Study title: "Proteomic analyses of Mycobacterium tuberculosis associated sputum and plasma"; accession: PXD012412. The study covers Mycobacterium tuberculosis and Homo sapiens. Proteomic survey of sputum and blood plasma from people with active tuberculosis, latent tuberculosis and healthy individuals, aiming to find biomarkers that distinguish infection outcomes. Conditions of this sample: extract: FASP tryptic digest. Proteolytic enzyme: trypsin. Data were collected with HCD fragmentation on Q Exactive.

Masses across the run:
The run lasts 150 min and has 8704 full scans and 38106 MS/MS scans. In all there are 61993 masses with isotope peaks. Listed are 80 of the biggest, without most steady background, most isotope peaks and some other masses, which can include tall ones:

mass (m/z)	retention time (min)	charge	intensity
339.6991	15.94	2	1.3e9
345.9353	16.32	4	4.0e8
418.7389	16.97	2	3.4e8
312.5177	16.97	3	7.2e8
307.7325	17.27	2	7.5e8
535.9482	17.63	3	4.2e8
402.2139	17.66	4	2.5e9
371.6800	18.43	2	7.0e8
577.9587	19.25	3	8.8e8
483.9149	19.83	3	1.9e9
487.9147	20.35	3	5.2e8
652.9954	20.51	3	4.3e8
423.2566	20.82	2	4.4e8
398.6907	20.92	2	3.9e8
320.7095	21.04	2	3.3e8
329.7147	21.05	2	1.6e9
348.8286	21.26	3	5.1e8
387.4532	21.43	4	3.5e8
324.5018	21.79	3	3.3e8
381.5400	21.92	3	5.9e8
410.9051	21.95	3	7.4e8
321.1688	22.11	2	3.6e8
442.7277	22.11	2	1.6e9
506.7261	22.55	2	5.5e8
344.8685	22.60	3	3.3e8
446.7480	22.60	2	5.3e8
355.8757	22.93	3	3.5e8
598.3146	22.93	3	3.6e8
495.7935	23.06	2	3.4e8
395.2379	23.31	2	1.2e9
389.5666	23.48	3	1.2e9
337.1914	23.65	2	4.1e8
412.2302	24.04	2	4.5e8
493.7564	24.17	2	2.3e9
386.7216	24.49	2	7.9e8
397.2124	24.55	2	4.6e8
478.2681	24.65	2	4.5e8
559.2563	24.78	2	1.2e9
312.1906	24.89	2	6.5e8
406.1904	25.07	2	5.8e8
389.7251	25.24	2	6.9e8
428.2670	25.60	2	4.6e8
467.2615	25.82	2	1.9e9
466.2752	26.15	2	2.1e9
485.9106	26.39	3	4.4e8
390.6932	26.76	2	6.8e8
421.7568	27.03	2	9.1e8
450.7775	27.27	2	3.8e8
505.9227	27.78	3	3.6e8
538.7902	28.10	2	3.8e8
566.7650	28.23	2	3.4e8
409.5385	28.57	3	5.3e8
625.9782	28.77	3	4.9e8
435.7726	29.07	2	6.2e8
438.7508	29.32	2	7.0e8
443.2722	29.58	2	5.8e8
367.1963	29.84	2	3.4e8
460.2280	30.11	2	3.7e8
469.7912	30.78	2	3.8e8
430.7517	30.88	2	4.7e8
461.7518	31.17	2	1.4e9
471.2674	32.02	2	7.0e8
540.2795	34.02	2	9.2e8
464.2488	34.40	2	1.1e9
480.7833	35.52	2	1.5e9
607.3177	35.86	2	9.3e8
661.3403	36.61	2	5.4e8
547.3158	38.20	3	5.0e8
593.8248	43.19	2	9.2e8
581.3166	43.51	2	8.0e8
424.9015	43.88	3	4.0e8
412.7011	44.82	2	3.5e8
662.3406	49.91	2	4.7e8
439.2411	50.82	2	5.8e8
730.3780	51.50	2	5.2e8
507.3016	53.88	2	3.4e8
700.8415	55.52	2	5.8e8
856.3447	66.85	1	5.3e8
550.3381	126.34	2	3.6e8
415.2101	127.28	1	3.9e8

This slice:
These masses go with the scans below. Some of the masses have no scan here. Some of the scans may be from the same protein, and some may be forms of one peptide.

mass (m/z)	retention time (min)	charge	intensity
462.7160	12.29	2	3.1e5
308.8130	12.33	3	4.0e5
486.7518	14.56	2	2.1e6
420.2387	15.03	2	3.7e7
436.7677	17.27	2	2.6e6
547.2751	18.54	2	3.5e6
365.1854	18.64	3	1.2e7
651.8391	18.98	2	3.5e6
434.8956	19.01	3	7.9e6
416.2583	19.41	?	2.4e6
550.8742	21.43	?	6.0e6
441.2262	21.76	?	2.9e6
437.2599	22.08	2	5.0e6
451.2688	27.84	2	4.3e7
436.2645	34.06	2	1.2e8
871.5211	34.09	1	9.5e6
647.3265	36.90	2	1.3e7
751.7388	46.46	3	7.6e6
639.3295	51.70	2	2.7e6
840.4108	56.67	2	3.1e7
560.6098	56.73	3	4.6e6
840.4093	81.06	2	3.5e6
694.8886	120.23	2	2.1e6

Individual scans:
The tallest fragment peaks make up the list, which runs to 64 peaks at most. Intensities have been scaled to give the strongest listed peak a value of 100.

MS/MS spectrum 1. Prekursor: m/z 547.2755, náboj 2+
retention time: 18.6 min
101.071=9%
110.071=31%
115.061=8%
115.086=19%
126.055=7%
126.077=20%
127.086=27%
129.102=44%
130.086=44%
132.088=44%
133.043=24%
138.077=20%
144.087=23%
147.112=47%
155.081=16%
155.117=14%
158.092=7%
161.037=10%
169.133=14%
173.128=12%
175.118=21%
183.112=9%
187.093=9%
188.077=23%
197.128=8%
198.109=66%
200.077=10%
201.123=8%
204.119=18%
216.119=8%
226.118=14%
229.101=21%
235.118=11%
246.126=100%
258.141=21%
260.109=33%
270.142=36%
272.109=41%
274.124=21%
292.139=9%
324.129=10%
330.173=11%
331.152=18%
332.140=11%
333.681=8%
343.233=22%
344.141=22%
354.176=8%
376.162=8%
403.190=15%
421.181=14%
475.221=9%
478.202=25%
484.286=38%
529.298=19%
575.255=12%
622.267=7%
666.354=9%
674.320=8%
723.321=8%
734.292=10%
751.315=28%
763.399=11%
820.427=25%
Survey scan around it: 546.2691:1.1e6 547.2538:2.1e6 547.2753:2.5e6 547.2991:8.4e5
Peaks accounted for:
y1: 147.112
y3: 343.233
y5: 529.298
y6: 666.354
y6^2: 333.681
y7: 763.399
y8: 820.427
b2: 274.124
b7: 751.315
b7^2: 376.162
y1-18: 129.102
y1-17: 130.086
a1: 133.043
a2: 246.126
a7: 723.321
GPH internal: 292.139
HGE internal: 324.129
PHGE internal: 421.181
immonium H: 110.071
Suggested sequence: C[Carbamidomethyl]LGPHGEPVK - 0.99
Source protein: Mucin-5AC (MUC5AC, P98088)

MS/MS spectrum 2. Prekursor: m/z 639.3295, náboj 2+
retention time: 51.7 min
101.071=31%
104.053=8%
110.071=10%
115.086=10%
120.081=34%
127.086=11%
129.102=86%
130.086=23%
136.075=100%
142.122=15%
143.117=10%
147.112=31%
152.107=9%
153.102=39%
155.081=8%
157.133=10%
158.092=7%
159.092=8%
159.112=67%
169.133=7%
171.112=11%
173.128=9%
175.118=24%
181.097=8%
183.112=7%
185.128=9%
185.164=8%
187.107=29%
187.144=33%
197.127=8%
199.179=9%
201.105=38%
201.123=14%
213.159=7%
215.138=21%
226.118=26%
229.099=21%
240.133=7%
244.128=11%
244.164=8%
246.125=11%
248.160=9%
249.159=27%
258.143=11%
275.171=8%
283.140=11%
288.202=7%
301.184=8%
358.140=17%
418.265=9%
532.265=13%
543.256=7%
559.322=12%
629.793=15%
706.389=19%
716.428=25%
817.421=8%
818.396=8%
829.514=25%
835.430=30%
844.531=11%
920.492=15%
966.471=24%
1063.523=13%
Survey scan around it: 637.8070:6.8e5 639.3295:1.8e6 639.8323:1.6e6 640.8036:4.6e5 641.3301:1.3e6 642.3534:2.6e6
Peaks accounted for:
y1: 147.112
y2: 275.171
y5: 559.322
y6: 706.389
y7: 835.430
y8: 966.471
y9: 1063.523
y9^2: 532.265
b2: 215.138
y1-18: 129.102
y1-17: 130.086
y2-17: 258.143
y7-18: 817.421
y7-17: 818.396
b2-18: 197.127
a2: 187.144
PME internal: 358.140
immonium Q: 101.071
immonium M: 104.053
immonium F: 120.081
Suggested sequence: LTPMEFGNLQK - 0.99
Source protein: Mucin-5AC (MUC5AC, P98088)

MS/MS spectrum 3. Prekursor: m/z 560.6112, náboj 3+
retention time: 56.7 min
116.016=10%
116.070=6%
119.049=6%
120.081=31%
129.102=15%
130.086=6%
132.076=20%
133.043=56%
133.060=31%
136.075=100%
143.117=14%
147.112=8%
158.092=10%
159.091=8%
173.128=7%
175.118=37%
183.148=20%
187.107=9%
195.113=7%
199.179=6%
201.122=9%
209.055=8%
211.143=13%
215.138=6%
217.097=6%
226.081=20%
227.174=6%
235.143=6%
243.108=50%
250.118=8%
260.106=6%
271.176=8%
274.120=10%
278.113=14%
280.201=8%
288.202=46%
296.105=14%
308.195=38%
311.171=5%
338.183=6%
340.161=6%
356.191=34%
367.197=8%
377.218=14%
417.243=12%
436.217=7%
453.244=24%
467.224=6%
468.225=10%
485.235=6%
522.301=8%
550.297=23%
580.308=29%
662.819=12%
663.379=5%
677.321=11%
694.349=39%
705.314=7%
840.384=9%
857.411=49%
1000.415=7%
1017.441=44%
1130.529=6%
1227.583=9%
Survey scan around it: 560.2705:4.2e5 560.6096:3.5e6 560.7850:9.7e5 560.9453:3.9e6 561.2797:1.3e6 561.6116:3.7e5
Peaks accounted for:
y1: 175.118
y2: 288.202
y3: 417.243
y4: 580.308
y5: 694.349
y6: 857.411
y7: 1017.441
y8: 1130.529
y9: 1227.583
y10^2: 662.819
b2: 243.108
b3: 356.191
b4: 453.244
b5: 550.297
b6: 663.379
y1-17: 158.092
y2-17: 271.176
y5-17: 677.321
y6-17: 840.384
y7-17: 1000.415
b2-17: 226.081
b3-18: 338.183
b4-17: 436.217
a5: 522.301
LP-28 internal: 183.148
PP internal: 195.113
LP internal: 211.143
YN-28 internal: 250.118
IC[Carbamidomethyl] internal: 274.120
YN internal: 278.113
LPP internal: 308.195
PPIC[Carbamidomethyl] internal: 468.225
immonium C(cam): 133.043
immonium Y: 136.075
Suggested sequence: NQLPPIC[Carbamidomethyl]YNYEIR - 0.99
Source protein: Mucin-5AC (MUC5AC, P98088)

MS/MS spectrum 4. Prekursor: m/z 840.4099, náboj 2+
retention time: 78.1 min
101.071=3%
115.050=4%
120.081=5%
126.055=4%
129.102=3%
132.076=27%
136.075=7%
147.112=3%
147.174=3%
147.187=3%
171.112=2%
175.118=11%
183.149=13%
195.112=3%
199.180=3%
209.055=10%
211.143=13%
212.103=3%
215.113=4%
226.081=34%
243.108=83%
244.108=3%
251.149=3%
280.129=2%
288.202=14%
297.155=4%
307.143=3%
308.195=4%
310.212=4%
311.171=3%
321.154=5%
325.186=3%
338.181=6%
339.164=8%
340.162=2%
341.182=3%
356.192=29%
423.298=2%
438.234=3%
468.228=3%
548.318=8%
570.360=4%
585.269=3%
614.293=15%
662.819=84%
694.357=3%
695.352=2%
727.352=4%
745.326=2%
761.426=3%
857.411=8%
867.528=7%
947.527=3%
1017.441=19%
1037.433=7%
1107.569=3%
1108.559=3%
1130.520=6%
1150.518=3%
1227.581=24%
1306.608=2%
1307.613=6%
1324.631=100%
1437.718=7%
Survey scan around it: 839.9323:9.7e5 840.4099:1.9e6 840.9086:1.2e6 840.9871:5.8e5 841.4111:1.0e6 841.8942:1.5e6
Same neutral mass as scan 3, in a different charge state, but 21 min later. The peaks in common include scan 3's b3, y1, y2, y6, y7, y8, y9 and y10^2.
Peaks accounted for:
y1: 175.118
y2: 288.202
y6: 857.411
y7: 1017.441
y8: 1130.520
y9: 1227.581
y9^2: 614.293
y10: 1324.631
y10^2: 662.819
y11: 1437.718
b2: 243.108
b3: 356.192
y10-17: 1307.613
b2-17: 226.081
b3-18: 338.181
b3-17: 339.164
a2: 215.113
LP-28 internal: 183.149
PP internal: 195.112
LP internal: 211.143
LPP internal: 308.195
PPIC[Carbamidomethyl] internal: 468.228
PPIC[Carbamidomethyl]YN internal: 745.326
immonium Q: 101.071
immonium Y: 136.075
Suggested sequence: NQLPPIC[Carbamidomethyl]YNYEIR - 0.99
Source protein: Mucin-5AC (MUC5AC, P98088)

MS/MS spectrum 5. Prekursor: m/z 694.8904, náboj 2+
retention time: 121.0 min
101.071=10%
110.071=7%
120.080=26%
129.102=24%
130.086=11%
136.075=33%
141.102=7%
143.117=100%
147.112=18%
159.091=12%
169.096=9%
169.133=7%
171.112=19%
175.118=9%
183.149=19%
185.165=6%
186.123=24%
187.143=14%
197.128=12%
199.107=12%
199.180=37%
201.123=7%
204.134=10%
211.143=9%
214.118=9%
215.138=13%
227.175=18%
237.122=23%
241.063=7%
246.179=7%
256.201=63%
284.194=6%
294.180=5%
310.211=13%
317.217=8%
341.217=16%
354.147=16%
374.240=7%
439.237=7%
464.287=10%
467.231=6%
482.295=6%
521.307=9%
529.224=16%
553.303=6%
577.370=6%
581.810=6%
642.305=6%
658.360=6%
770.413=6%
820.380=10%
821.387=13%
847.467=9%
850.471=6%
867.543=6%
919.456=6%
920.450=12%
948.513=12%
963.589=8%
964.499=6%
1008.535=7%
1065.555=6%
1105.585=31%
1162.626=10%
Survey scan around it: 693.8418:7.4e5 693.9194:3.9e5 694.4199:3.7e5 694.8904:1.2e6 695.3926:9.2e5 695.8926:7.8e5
Peaks accounted for:
y1: 147.112
y3: 317.217
y4: 464.287
y5: 577.370
y9: 1008.535
y10: 1105.585
y10^2: 553.303
b1: 171.112
b2: 284.194
b4: 482.295
y1-18: 129.102
y1-17: 130.086
a1: 143.117
a2: 256.201
PTNTD internal: 529.224
PTNTDI internal: 642.305
immonium F: 120.080
Suggested sequence: [Carbamidomethyl]-LLPTNTDIFGLK - 0.50; or LLPTNTD[Carbamidomethyl]IFGLK - 0.15; or anything else - 0.35
Source protein: BPI fold-containing family A member 2 (BPIFA2, Q96DR5), if the peptide is right

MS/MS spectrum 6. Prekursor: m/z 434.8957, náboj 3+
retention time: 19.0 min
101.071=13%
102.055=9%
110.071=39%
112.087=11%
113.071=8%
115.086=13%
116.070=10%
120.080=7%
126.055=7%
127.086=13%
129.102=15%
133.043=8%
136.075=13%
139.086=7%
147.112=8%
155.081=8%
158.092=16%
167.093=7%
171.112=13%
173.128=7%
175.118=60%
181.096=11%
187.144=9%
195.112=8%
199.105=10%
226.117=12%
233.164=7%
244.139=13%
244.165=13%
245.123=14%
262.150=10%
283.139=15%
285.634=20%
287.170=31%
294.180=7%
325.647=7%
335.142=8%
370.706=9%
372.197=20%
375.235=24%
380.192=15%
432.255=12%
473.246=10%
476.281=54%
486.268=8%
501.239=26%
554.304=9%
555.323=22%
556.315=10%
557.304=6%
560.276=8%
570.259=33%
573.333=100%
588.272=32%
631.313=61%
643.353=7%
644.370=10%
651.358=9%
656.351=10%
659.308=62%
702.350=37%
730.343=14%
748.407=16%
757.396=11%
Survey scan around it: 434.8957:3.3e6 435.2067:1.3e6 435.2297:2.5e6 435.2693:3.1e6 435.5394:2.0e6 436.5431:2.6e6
Peaks accounted for:
y1: 175.118
y2: 262.150
y3: 375.235
y4: 476.281
y5: 573.333
y5^2: 287.170
y6: 644.370
b2: 244.139
b3: 372.197
b4: 501.239
b5: 588.272
b6: 659.308
b7: 730.343
y1-17: 158.092
y2-17: 245.123
y5-18: 555.323
b5-18: 570.259
b5-18^2: 285.634
a4: 473.246
a5: 560.276
a6: 631.313
a7: 702.350
PT-28 internal: 171.112
PT-18 internal: 181.096
PT internal: 199.105
immonium Q: 101.071
immonium E: 102.055
immonium R-17: 112.087
Suggested sequence: RSQESAAPTLSR - 0.99
Source protein: Mucin-5AC (MUC5AC, P98088)

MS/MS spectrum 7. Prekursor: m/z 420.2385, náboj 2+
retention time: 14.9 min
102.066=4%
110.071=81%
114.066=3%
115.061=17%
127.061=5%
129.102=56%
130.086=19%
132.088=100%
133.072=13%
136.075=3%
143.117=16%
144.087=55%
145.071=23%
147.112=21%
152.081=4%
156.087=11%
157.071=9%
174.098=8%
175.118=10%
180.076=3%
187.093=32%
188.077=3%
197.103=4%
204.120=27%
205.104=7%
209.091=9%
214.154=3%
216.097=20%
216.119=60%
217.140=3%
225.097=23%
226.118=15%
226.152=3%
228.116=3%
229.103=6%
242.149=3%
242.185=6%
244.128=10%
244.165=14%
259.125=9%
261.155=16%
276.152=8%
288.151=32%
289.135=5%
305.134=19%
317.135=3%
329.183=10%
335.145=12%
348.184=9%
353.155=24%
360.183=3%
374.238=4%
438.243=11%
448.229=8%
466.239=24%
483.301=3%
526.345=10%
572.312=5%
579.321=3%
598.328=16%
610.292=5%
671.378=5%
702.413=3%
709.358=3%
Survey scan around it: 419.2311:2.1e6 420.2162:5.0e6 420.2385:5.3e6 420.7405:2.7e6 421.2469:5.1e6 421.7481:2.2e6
Peaks accounted for:
y1: 147.112
y2: 261.155
y3: 374.238
y4^2: 244.165
y6: 702.413
b2: 225.097
b3: 353.155
b4: 466.239
b5: 579.321
y1-18: 129.102
y1-17: 130.086
y2-17: 244.128
b3-18: 335.145
b4-18: 448.229
a2: 197.103
a4: 438.243
SQI internal: 329.183
immonium H: 110.071
Suggested sequence: HSQIINK - 0.99
Source protein: BPI fold-containing family A member 2 (BPIFA2, Q96DR5)

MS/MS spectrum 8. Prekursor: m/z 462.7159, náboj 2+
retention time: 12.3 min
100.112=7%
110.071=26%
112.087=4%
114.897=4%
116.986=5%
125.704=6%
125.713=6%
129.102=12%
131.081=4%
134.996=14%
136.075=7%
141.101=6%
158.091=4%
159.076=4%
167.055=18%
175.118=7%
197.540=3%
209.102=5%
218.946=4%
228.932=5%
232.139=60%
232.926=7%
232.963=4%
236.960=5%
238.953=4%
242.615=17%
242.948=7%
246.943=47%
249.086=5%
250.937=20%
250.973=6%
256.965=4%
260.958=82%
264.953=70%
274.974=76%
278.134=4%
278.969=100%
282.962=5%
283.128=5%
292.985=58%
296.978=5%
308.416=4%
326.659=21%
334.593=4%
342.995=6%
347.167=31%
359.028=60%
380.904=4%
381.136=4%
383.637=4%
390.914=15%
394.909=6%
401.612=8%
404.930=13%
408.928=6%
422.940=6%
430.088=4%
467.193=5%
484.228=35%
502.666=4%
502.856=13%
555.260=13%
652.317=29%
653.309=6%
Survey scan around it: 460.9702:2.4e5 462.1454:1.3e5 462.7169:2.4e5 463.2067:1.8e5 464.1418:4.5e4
Peaks accounted for:
y1: 175.118
y2: 232.139
y3: 347.167
y4: 484.228
y4^2: 242.615
y5: 555.260
y5^2: 278.134
y6: 652.317
y6^2: 326.659
b2: 159.076
y1-17: 158.091
y4-17: 467.193
a2: 131.081
immonium H: 110.071
immonium R-17: 112.087
Suggested sequence: ASNPAHN[Deamidated]GR - 0.99
Source protein: Mucin-5AC (MUC5AC, P98088)

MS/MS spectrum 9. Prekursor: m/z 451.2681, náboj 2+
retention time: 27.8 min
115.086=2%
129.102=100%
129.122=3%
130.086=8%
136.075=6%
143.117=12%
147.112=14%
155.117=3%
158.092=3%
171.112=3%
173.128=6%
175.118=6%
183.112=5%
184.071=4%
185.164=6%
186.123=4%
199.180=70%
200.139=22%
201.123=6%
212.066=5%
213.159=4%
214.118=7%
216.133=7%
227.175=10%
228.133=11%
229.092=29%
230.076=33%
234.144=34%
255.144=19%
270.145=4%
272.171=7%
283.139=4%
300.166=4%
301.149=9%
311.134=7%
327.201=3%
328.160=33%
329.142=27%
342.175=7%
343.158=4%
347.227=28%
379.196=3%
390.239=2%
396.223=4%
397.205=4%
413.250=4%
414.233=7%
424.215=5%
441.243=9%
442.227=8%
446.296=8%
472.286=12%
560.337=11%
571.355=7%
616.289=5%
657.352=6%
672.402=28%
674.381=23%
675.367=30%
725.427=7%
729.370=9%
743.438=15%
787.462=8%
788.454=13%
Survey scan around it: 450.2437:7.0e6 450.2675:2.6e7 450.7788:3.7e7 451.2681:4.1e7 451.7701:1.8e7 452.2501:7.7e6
Peaks accounted for:
y1: 147.112
y2: 234.144
y3: 347.227
y4: 446.296
y5: 560.337
y6: 675.367
y7: 788.454
b2: 227.175
y1-18: 129.102
y1-17: 130.086
y2-18: 216.133
y6-18: 657.352
a2: 199.180
NVI internal: 327.201
N[Deamidated]NV internal: 329.142
LN[Deamidated]N internal: 343.158
NVIS internal: 414.233
LN[Deamidated]NV internal: 442.227
Suggested sequence: LLN[Deamidated]NVISK - 0.95
Source protein: BPI fold-containing family A member 2 (BPIFA2, Q96DR5)

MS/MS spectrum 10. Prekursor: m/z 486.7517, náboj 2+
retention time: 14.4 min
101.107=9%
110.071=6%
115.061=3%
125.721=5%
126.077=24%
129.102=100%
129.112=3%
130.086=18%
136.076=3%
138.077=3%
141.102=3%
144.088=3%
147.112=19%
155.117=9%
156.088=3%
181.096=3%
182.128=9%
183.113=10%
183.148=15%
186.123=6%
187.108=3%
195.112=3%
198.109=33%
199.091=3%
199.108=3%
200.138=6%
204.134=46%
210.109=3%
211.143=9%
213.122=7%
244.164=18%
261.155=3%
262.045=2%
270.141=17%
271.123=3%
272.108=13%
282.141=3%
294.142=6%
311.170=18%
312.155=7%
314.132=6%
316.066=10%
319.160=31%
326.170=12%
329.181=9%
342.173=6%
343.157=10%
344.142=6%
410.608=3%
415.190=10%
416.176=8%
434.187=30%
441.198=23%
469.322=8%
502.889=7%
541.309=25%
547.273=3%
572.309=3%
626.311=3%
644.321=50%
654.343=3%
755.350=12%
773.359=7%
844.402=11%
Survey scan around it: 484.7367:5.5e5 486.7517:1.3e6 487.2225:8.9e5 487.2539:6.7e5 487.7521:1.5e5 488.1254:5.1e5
Peaks accounted for:
y1: 147.112
y2: 204.134
y3: 319.160
y4: 434.187
y5: 547.273
y6: 644.321
y7: 773.359
y8: 844.402
b2: 200.138
b3: 329.181
b6: 654.343
y1-18: 129.102
y1-17: 130.086
y2-18: 186.123
y2-17: 187.108
y4-18: 416.176
y6-18: 626.311
y7-18: 755.350
b2-18: 182.128
b2-17: 183.113
b3-18: 311.170
b3-17: 312.155
b5-18^2: 261.155
a1: 101.107
PI-28 internal: 183.148
PI internal: 211.143
PID internal: 326.170
IDD internal: 344.142
PIDD internal: 441.198
Suggested sequence: KAEPIDDGK - 0.99
Source protein: BPI fold-containing family A member 2 (BPIFA2, Q96DR5)

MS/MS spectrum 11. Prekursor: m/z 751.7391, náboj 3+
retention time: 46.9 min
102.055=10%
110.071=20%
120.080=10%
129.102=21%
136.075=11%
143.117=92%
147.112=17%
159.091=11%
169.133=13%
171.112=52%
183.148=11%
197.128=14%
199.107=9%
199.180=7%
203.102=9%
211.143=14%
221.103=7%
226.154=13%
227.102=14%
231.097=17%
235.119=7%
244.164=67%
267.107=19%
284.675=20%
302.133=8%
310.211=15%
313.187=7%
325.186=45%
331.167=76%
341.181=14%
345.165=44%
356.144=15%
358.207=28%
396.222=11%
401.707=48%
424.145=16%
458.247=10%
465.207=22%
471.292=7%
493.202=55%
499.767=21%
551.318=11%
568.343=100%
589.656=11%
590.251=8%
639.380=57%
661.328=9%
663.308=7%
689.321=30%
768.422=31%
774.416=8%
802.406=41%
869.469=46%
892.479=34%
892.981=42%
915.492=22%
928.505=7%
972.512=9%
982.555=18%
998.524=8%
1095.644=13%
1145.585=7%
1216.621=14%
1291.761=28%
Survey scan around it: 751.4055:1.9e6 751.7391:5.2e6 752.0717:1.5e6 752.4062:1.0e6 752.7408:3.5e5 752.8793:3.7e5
Peaks accounted for:
y1: 147.112
y2: 244.164
y3^2: 171.112
b2: 226.154
b3: 313.187
b6: 661.328
b6^2: 331.167
y1-18: 129.102
immonium H: 110.071
immonium F: 120.080
immonium Y: 136.075
Suggested sequence: KPSNSFYNHMHITKLLPPK as its M+1 isotope - 0.30; or anything else - 0.70
Source protein: Isoform 3 of Neurabin-1 (PPP1R9A, Q9ULJ8-3) (or a close relative), if the peptide is right

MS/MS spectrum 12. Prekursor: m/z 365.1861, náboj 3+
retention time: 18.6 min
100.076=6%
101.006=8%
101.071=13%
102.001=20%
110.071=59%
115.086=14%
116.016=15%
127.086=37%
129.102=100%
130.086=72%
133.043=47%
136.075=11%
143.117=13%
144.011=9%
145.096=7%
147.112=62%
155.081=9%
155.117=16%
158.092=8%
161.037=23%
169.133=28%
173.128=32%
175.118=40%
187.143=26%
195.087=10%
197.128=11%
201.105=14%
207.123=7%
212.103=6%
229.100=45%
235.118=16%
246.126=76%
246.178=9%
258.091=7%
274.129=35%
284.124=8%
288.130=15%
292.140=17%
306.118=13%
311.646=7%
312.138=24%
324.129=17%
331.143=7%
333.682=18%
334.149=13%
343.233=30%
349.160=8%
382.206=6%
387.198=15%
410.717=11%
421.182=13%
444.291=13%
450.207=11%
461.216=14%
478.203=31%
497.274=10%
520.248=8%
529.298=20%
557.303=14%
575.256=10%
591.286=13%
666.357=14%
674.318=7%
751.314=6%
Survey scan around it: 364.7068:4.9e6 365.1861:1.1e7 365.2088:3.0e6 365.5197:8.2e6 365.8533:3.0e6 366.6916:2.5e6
The same neutral mass as scan 1, in a different charge state and at about the same time. Recurring here: scan 1's b7, y1, y3, y5, y6 and y6^2.
Peaks accounted for:
y1: 147.112
y2: 246.178
y3: 343.233
y5: 529.298
y6: 666.357
y6^2: 333.682
y7^2: 382.206
y8^2: 410.717
b3: 331.143
b6^2: 311.646
b7: 751.314
y1-18: 129.102
y1-17: 130.086
b5-18^2: 274.129
a1: 133.043
a2: 246.126
GEP internal: 284.124
GPH internal: 292.140
HGE-18 internal: 306.118
HGE internal: 324.129
GPHG internal: 349.160
PHGE internal: 421.182
immonium H: 110.071
Suggested sequence: C[Carbamidomethyl]LGPHGEPVK - 0.99
Source protein: Mucin-5AC (MUC5AC, P98088)

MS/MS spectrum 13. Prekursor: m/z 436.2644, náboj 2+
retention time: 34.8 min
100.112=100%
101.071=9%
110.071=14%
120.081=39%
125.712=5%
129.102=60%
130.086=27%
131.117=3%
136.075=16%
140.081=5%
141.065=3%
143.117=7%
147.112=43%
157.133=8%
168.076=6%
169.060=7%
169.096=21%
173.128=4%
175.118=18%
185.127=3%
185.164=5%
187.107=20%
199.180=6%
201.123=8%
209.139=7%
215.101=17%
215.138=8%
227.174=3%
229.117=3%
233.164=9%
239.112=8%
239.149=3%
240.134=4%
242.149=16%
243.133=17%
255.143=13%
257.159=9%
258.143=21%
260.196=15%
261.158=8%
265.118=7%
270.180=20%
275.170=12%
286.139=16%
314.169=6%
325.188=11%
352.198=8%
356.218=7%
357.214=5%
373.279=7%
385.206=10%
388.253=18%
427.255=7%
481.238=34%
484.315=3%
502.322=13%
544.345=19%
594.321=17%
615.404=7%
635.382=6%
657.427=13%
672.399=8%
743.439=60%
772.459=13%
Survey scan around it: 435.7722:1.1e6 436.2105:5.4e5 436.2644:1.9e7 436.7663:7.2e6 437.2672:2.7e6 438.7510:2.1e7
Peaks accounted for:
y1: 147.112
y2: 275.170
y3: 388.253
y5: 544.345
y6: 657.427
y7: 772.459
b2: 215.101
b4: 385.206
y1-18: 129.102
y1-17: 130.086
y2-18: 257.159
y2-17: 258.143
a2: 187.107
a4: 357.214
prec-18^2: 427.255
LGV internal: 270.180
DLG internal: 286.139
immonium Q: 101.071
Suggested sequence: VDLGVLQK - 0.99
Source protein: BPI fold-containing family A member 2 (BPIFA2, Q96DR5)

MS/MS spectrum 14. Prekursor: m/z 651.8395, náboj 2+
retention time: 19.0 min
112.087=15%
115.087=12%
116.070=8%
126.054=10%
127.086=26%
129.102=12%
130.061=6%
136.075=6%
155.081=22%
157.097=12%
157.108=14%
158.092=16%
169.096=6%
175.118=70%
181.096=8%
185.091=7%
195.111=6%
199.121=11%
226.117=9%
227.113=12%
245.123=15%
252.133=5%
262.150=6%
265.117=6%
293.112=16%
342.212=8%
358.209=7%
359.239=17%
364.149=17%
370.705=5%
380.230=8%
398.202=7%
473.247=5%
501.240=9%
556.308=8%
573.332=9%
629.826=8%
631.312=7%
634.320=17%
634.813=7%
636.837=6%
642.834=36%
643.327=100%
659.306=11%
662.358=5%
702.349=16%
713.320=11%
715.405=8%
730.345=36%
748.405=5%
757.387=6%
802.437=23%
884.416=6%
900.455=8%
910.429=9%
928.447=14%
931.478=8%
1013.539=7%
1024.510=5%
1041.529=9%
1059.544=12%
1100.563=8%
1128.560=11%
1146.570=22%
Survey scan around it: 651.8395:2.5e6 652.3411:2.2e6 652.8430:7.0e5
Same neutral mass as scan 6, in a different charge state and at about the same time. Recurring here: that scan's b4, b6, b7, y1, y2 and y5.
Peaks accounted for:
y1: 175.118
y2: 262.150
y5: 573.332
y7: 715.405
y7^2: 358.209
y8: 802.437
y9: 931.478
y10: 1059.544
y11: 1146.570
b4: 501.240
b6: 659.306
b7: 730.345
b9: 928.447
b10: 1041.529
b11: 1128.560
y1-18: 157.108
y1-17: 158.092
y2-17: 245.123
y5-17: 556.308
b2-17: 227.113
b7-17: 713.320
b9-18: 910.429
b10-17: 1024.510
a4: 473.247
a6: 631.312
a7: 702.349
a9: 900.455
a10: 1013.539
a11: 1100.563
prec-18^2: 642.834
prec-17^2: 643.327
AP internal: 169.096
immonium R-17: 112.087
Suggested sequence: RSQESAAPTLSR - 0.99
Source protein: Mucin-5AC (MUC5AC, P98088)

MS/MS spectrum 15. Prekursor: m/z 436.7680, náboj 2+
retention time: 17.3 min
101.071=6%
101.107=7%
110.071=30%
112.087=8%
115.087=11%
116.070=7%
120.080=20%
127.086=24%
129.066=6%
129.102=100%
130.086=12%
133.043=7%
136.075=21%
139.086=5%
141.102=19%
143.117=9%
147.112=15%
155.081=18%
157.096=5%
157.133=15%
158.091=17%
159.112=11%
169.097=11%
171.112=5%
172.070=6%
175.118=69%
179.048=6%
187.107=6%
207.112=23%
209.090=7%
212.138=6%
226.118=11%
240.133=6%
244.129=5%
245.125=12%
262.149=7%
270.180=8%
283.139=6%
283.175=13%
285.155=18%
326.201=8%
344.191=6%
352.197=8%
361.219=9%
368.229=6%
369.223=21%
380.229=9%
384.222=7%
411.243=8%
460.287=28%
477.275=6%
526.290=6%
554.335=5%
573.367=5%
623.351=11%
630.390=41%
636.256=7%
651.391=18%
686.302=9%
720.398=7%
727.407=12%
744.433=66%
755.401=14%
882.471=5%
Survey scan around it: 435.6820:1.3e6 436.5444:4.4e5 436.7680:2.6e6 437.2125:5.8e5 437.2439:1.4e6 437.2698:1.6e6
Peaks accounted for:
y1: 175.118
y2: 262.149
y3: 361.219
y4: 460.287
y5: 573.367
y6: 630.390
y7: 744.433
y1-17: 158.091
y2-17: 245.125
y3-17: 344.191
y7-17: 727.407
b2-17: 226.118
b3-17: 283.139
a1: 101.107
GIV internal: 270.180
NGI internal: 285.155
NGIV internal: 384.222
immonium R-17: 112.087
Suggested sequence: KNGIVVSR - 0.99
Source protein: Mucin-5AC (MUC5AC, P98088)

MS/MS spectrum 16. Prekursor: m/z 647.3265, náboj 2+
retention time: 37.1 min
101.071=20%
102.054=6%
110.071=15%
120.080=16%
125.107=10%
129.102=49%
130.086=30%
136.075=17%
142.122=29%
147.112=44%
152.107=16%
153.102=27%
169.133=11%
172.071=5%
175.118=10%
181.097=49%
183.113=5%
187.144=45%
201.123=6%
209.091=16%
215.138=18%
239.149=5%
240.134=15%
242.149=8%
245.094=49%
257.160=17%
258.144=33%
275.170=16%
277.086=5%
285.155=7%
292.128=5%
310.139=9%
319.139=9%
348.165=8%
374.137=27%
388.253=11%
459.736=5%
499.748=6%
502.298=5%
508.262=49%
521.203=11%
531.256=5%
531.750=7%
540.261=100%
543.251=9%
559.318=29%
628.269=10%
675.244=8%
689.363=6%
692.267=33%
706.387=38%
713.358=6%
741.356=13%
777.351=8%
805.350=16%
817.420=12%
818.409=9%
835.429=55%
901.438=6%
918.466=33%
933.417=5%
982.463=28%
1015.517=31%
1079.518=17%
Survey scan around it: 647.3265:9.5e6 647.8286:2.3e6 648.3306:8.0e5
Against scan 2, the neutral mass is about 15.99 Da heavier. Recurring here: scan 2's b2, y1, y2, y5, y6 and y7. Shifted by that mass, divided by the ion's charge: that scan's y8 to 982.463, y9 to 1079.518, y9^2 to 540.261.
Peaks accounted for:
y1: 147.112
y2: 275.170
y3: 388.253
y4: 502.298
y5: 559.318
y6: 706.387
y7: 835.429
y8: 982.463
y9: 1079.518
y9^2: 540.261
b2: 215.138
y1-18: 129.102
y1-17: 130.086
y2-18: 257.160
y2-17: 258.144
y6-17: 689.363
y7-18: 817.420
y7-17: 818.409
y8-64: 918.466
y9-64: 1015.517
y9-64^2: 508.262
y9-18^2: 531.256
y9-17^2: 531.750
a2: 187.144
GN internal: 172.071
LQ internal: 242.149
PM[Oxidation] internal: 245.094
M[Oxidation]E internal: 277.086
GNL internal: 285.155
FGN internal: 319.139
PM[Oxidation]E internal: 374.137
PM[Oxidation]EF internal: 521.203
PM[Oxidation]EFGN internal: 692.267
immonium Q: 101.071
immonium E: 102.054
immonium F: 120.080
Suggested sequence: LTPM[Oxidation]EFGNLQK - 0.99
Source protein: Mucin-5AC (MUC5AC, P98088)

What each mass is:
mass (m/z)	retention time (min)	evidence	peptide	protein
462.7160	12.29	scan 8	ASNPAHN[Deamidated]GR	MUC5AC
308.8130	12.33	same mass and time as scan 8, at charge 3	ASNPAHN[Deamidated]GR	MUC5AC
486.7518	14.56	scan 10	KAEPIDDGK	BPIFA2
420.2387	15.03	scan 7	HSQIINK	BPIFA2
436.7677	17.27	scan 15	KNGIVVSR	MUC5AC
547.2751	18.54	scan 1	C[Carbamidomethyl]LGPHGEPVK	MUC5AC
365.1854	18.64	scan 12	C[Carbamidomethyl]LGPHGEPVK	MUC5AC
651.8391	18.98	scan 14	RSQESAAPTLSR	MUC5AC
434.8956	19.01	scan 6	RSQESAAPTLSR	MUC5AC
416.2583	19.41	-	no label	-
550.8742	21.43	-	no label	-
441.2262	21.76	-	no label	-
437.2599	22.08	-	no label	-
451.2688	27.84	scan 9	LLN[Deamidated]NVISK	BPIFA2
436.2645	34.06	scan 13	VDLGVLQK	BPIFA2
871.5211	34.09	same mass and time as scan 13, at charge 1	VDLGVLQK	BPIFA2
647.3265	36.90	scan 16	LTPM[Oxidation]EFGNLQK	MUC5AC
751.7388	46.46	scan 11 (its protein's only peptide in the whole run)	KPSNSFYNHMHITKLLPPK as its M+1 isotope (only a guess)	PPP1R9A (or a close relative), if the peptide is right (rests on one peptide)
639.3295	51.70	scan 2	LTPMEFGNLQK	MUC5AC
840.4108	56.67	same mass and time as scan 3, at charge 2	NQLPPIC[Carbamidomethyl]YNYEIR	MUC5AC
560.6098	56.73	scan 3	NQLPPIC[Carbamidomethyl]YNYEIR	MUC5AC
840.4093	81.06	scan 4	NQLPPIC[Carbamidomethyl]YNYEIR	MUC5AC
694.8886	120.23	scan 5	[Carbamidomethyl]-LLPTNTDIFGLK (only a guess)	BPIFA2, if the peptide is right

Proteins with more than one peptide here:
- Scans 1, 2, 3, 4, 6, 8, 12, 14, 15 and 16: 6 peptides of Mucin-5AC (MUC5AC, P98088). These scans cover residues 71-79, 124-135, 230-240, 1655-1667, 5016-5023 and 5278-5287 of its 5654 residues.
- Scans 7, 9, 10 and 13: 4 peptides of BPI fold-containing family A member 2 (BPIFA2, Q96DR5). These scans cover residues 60-67, 84-91, 113-121 and 189-195 of its 249 residues. Scan 5 may belong here too.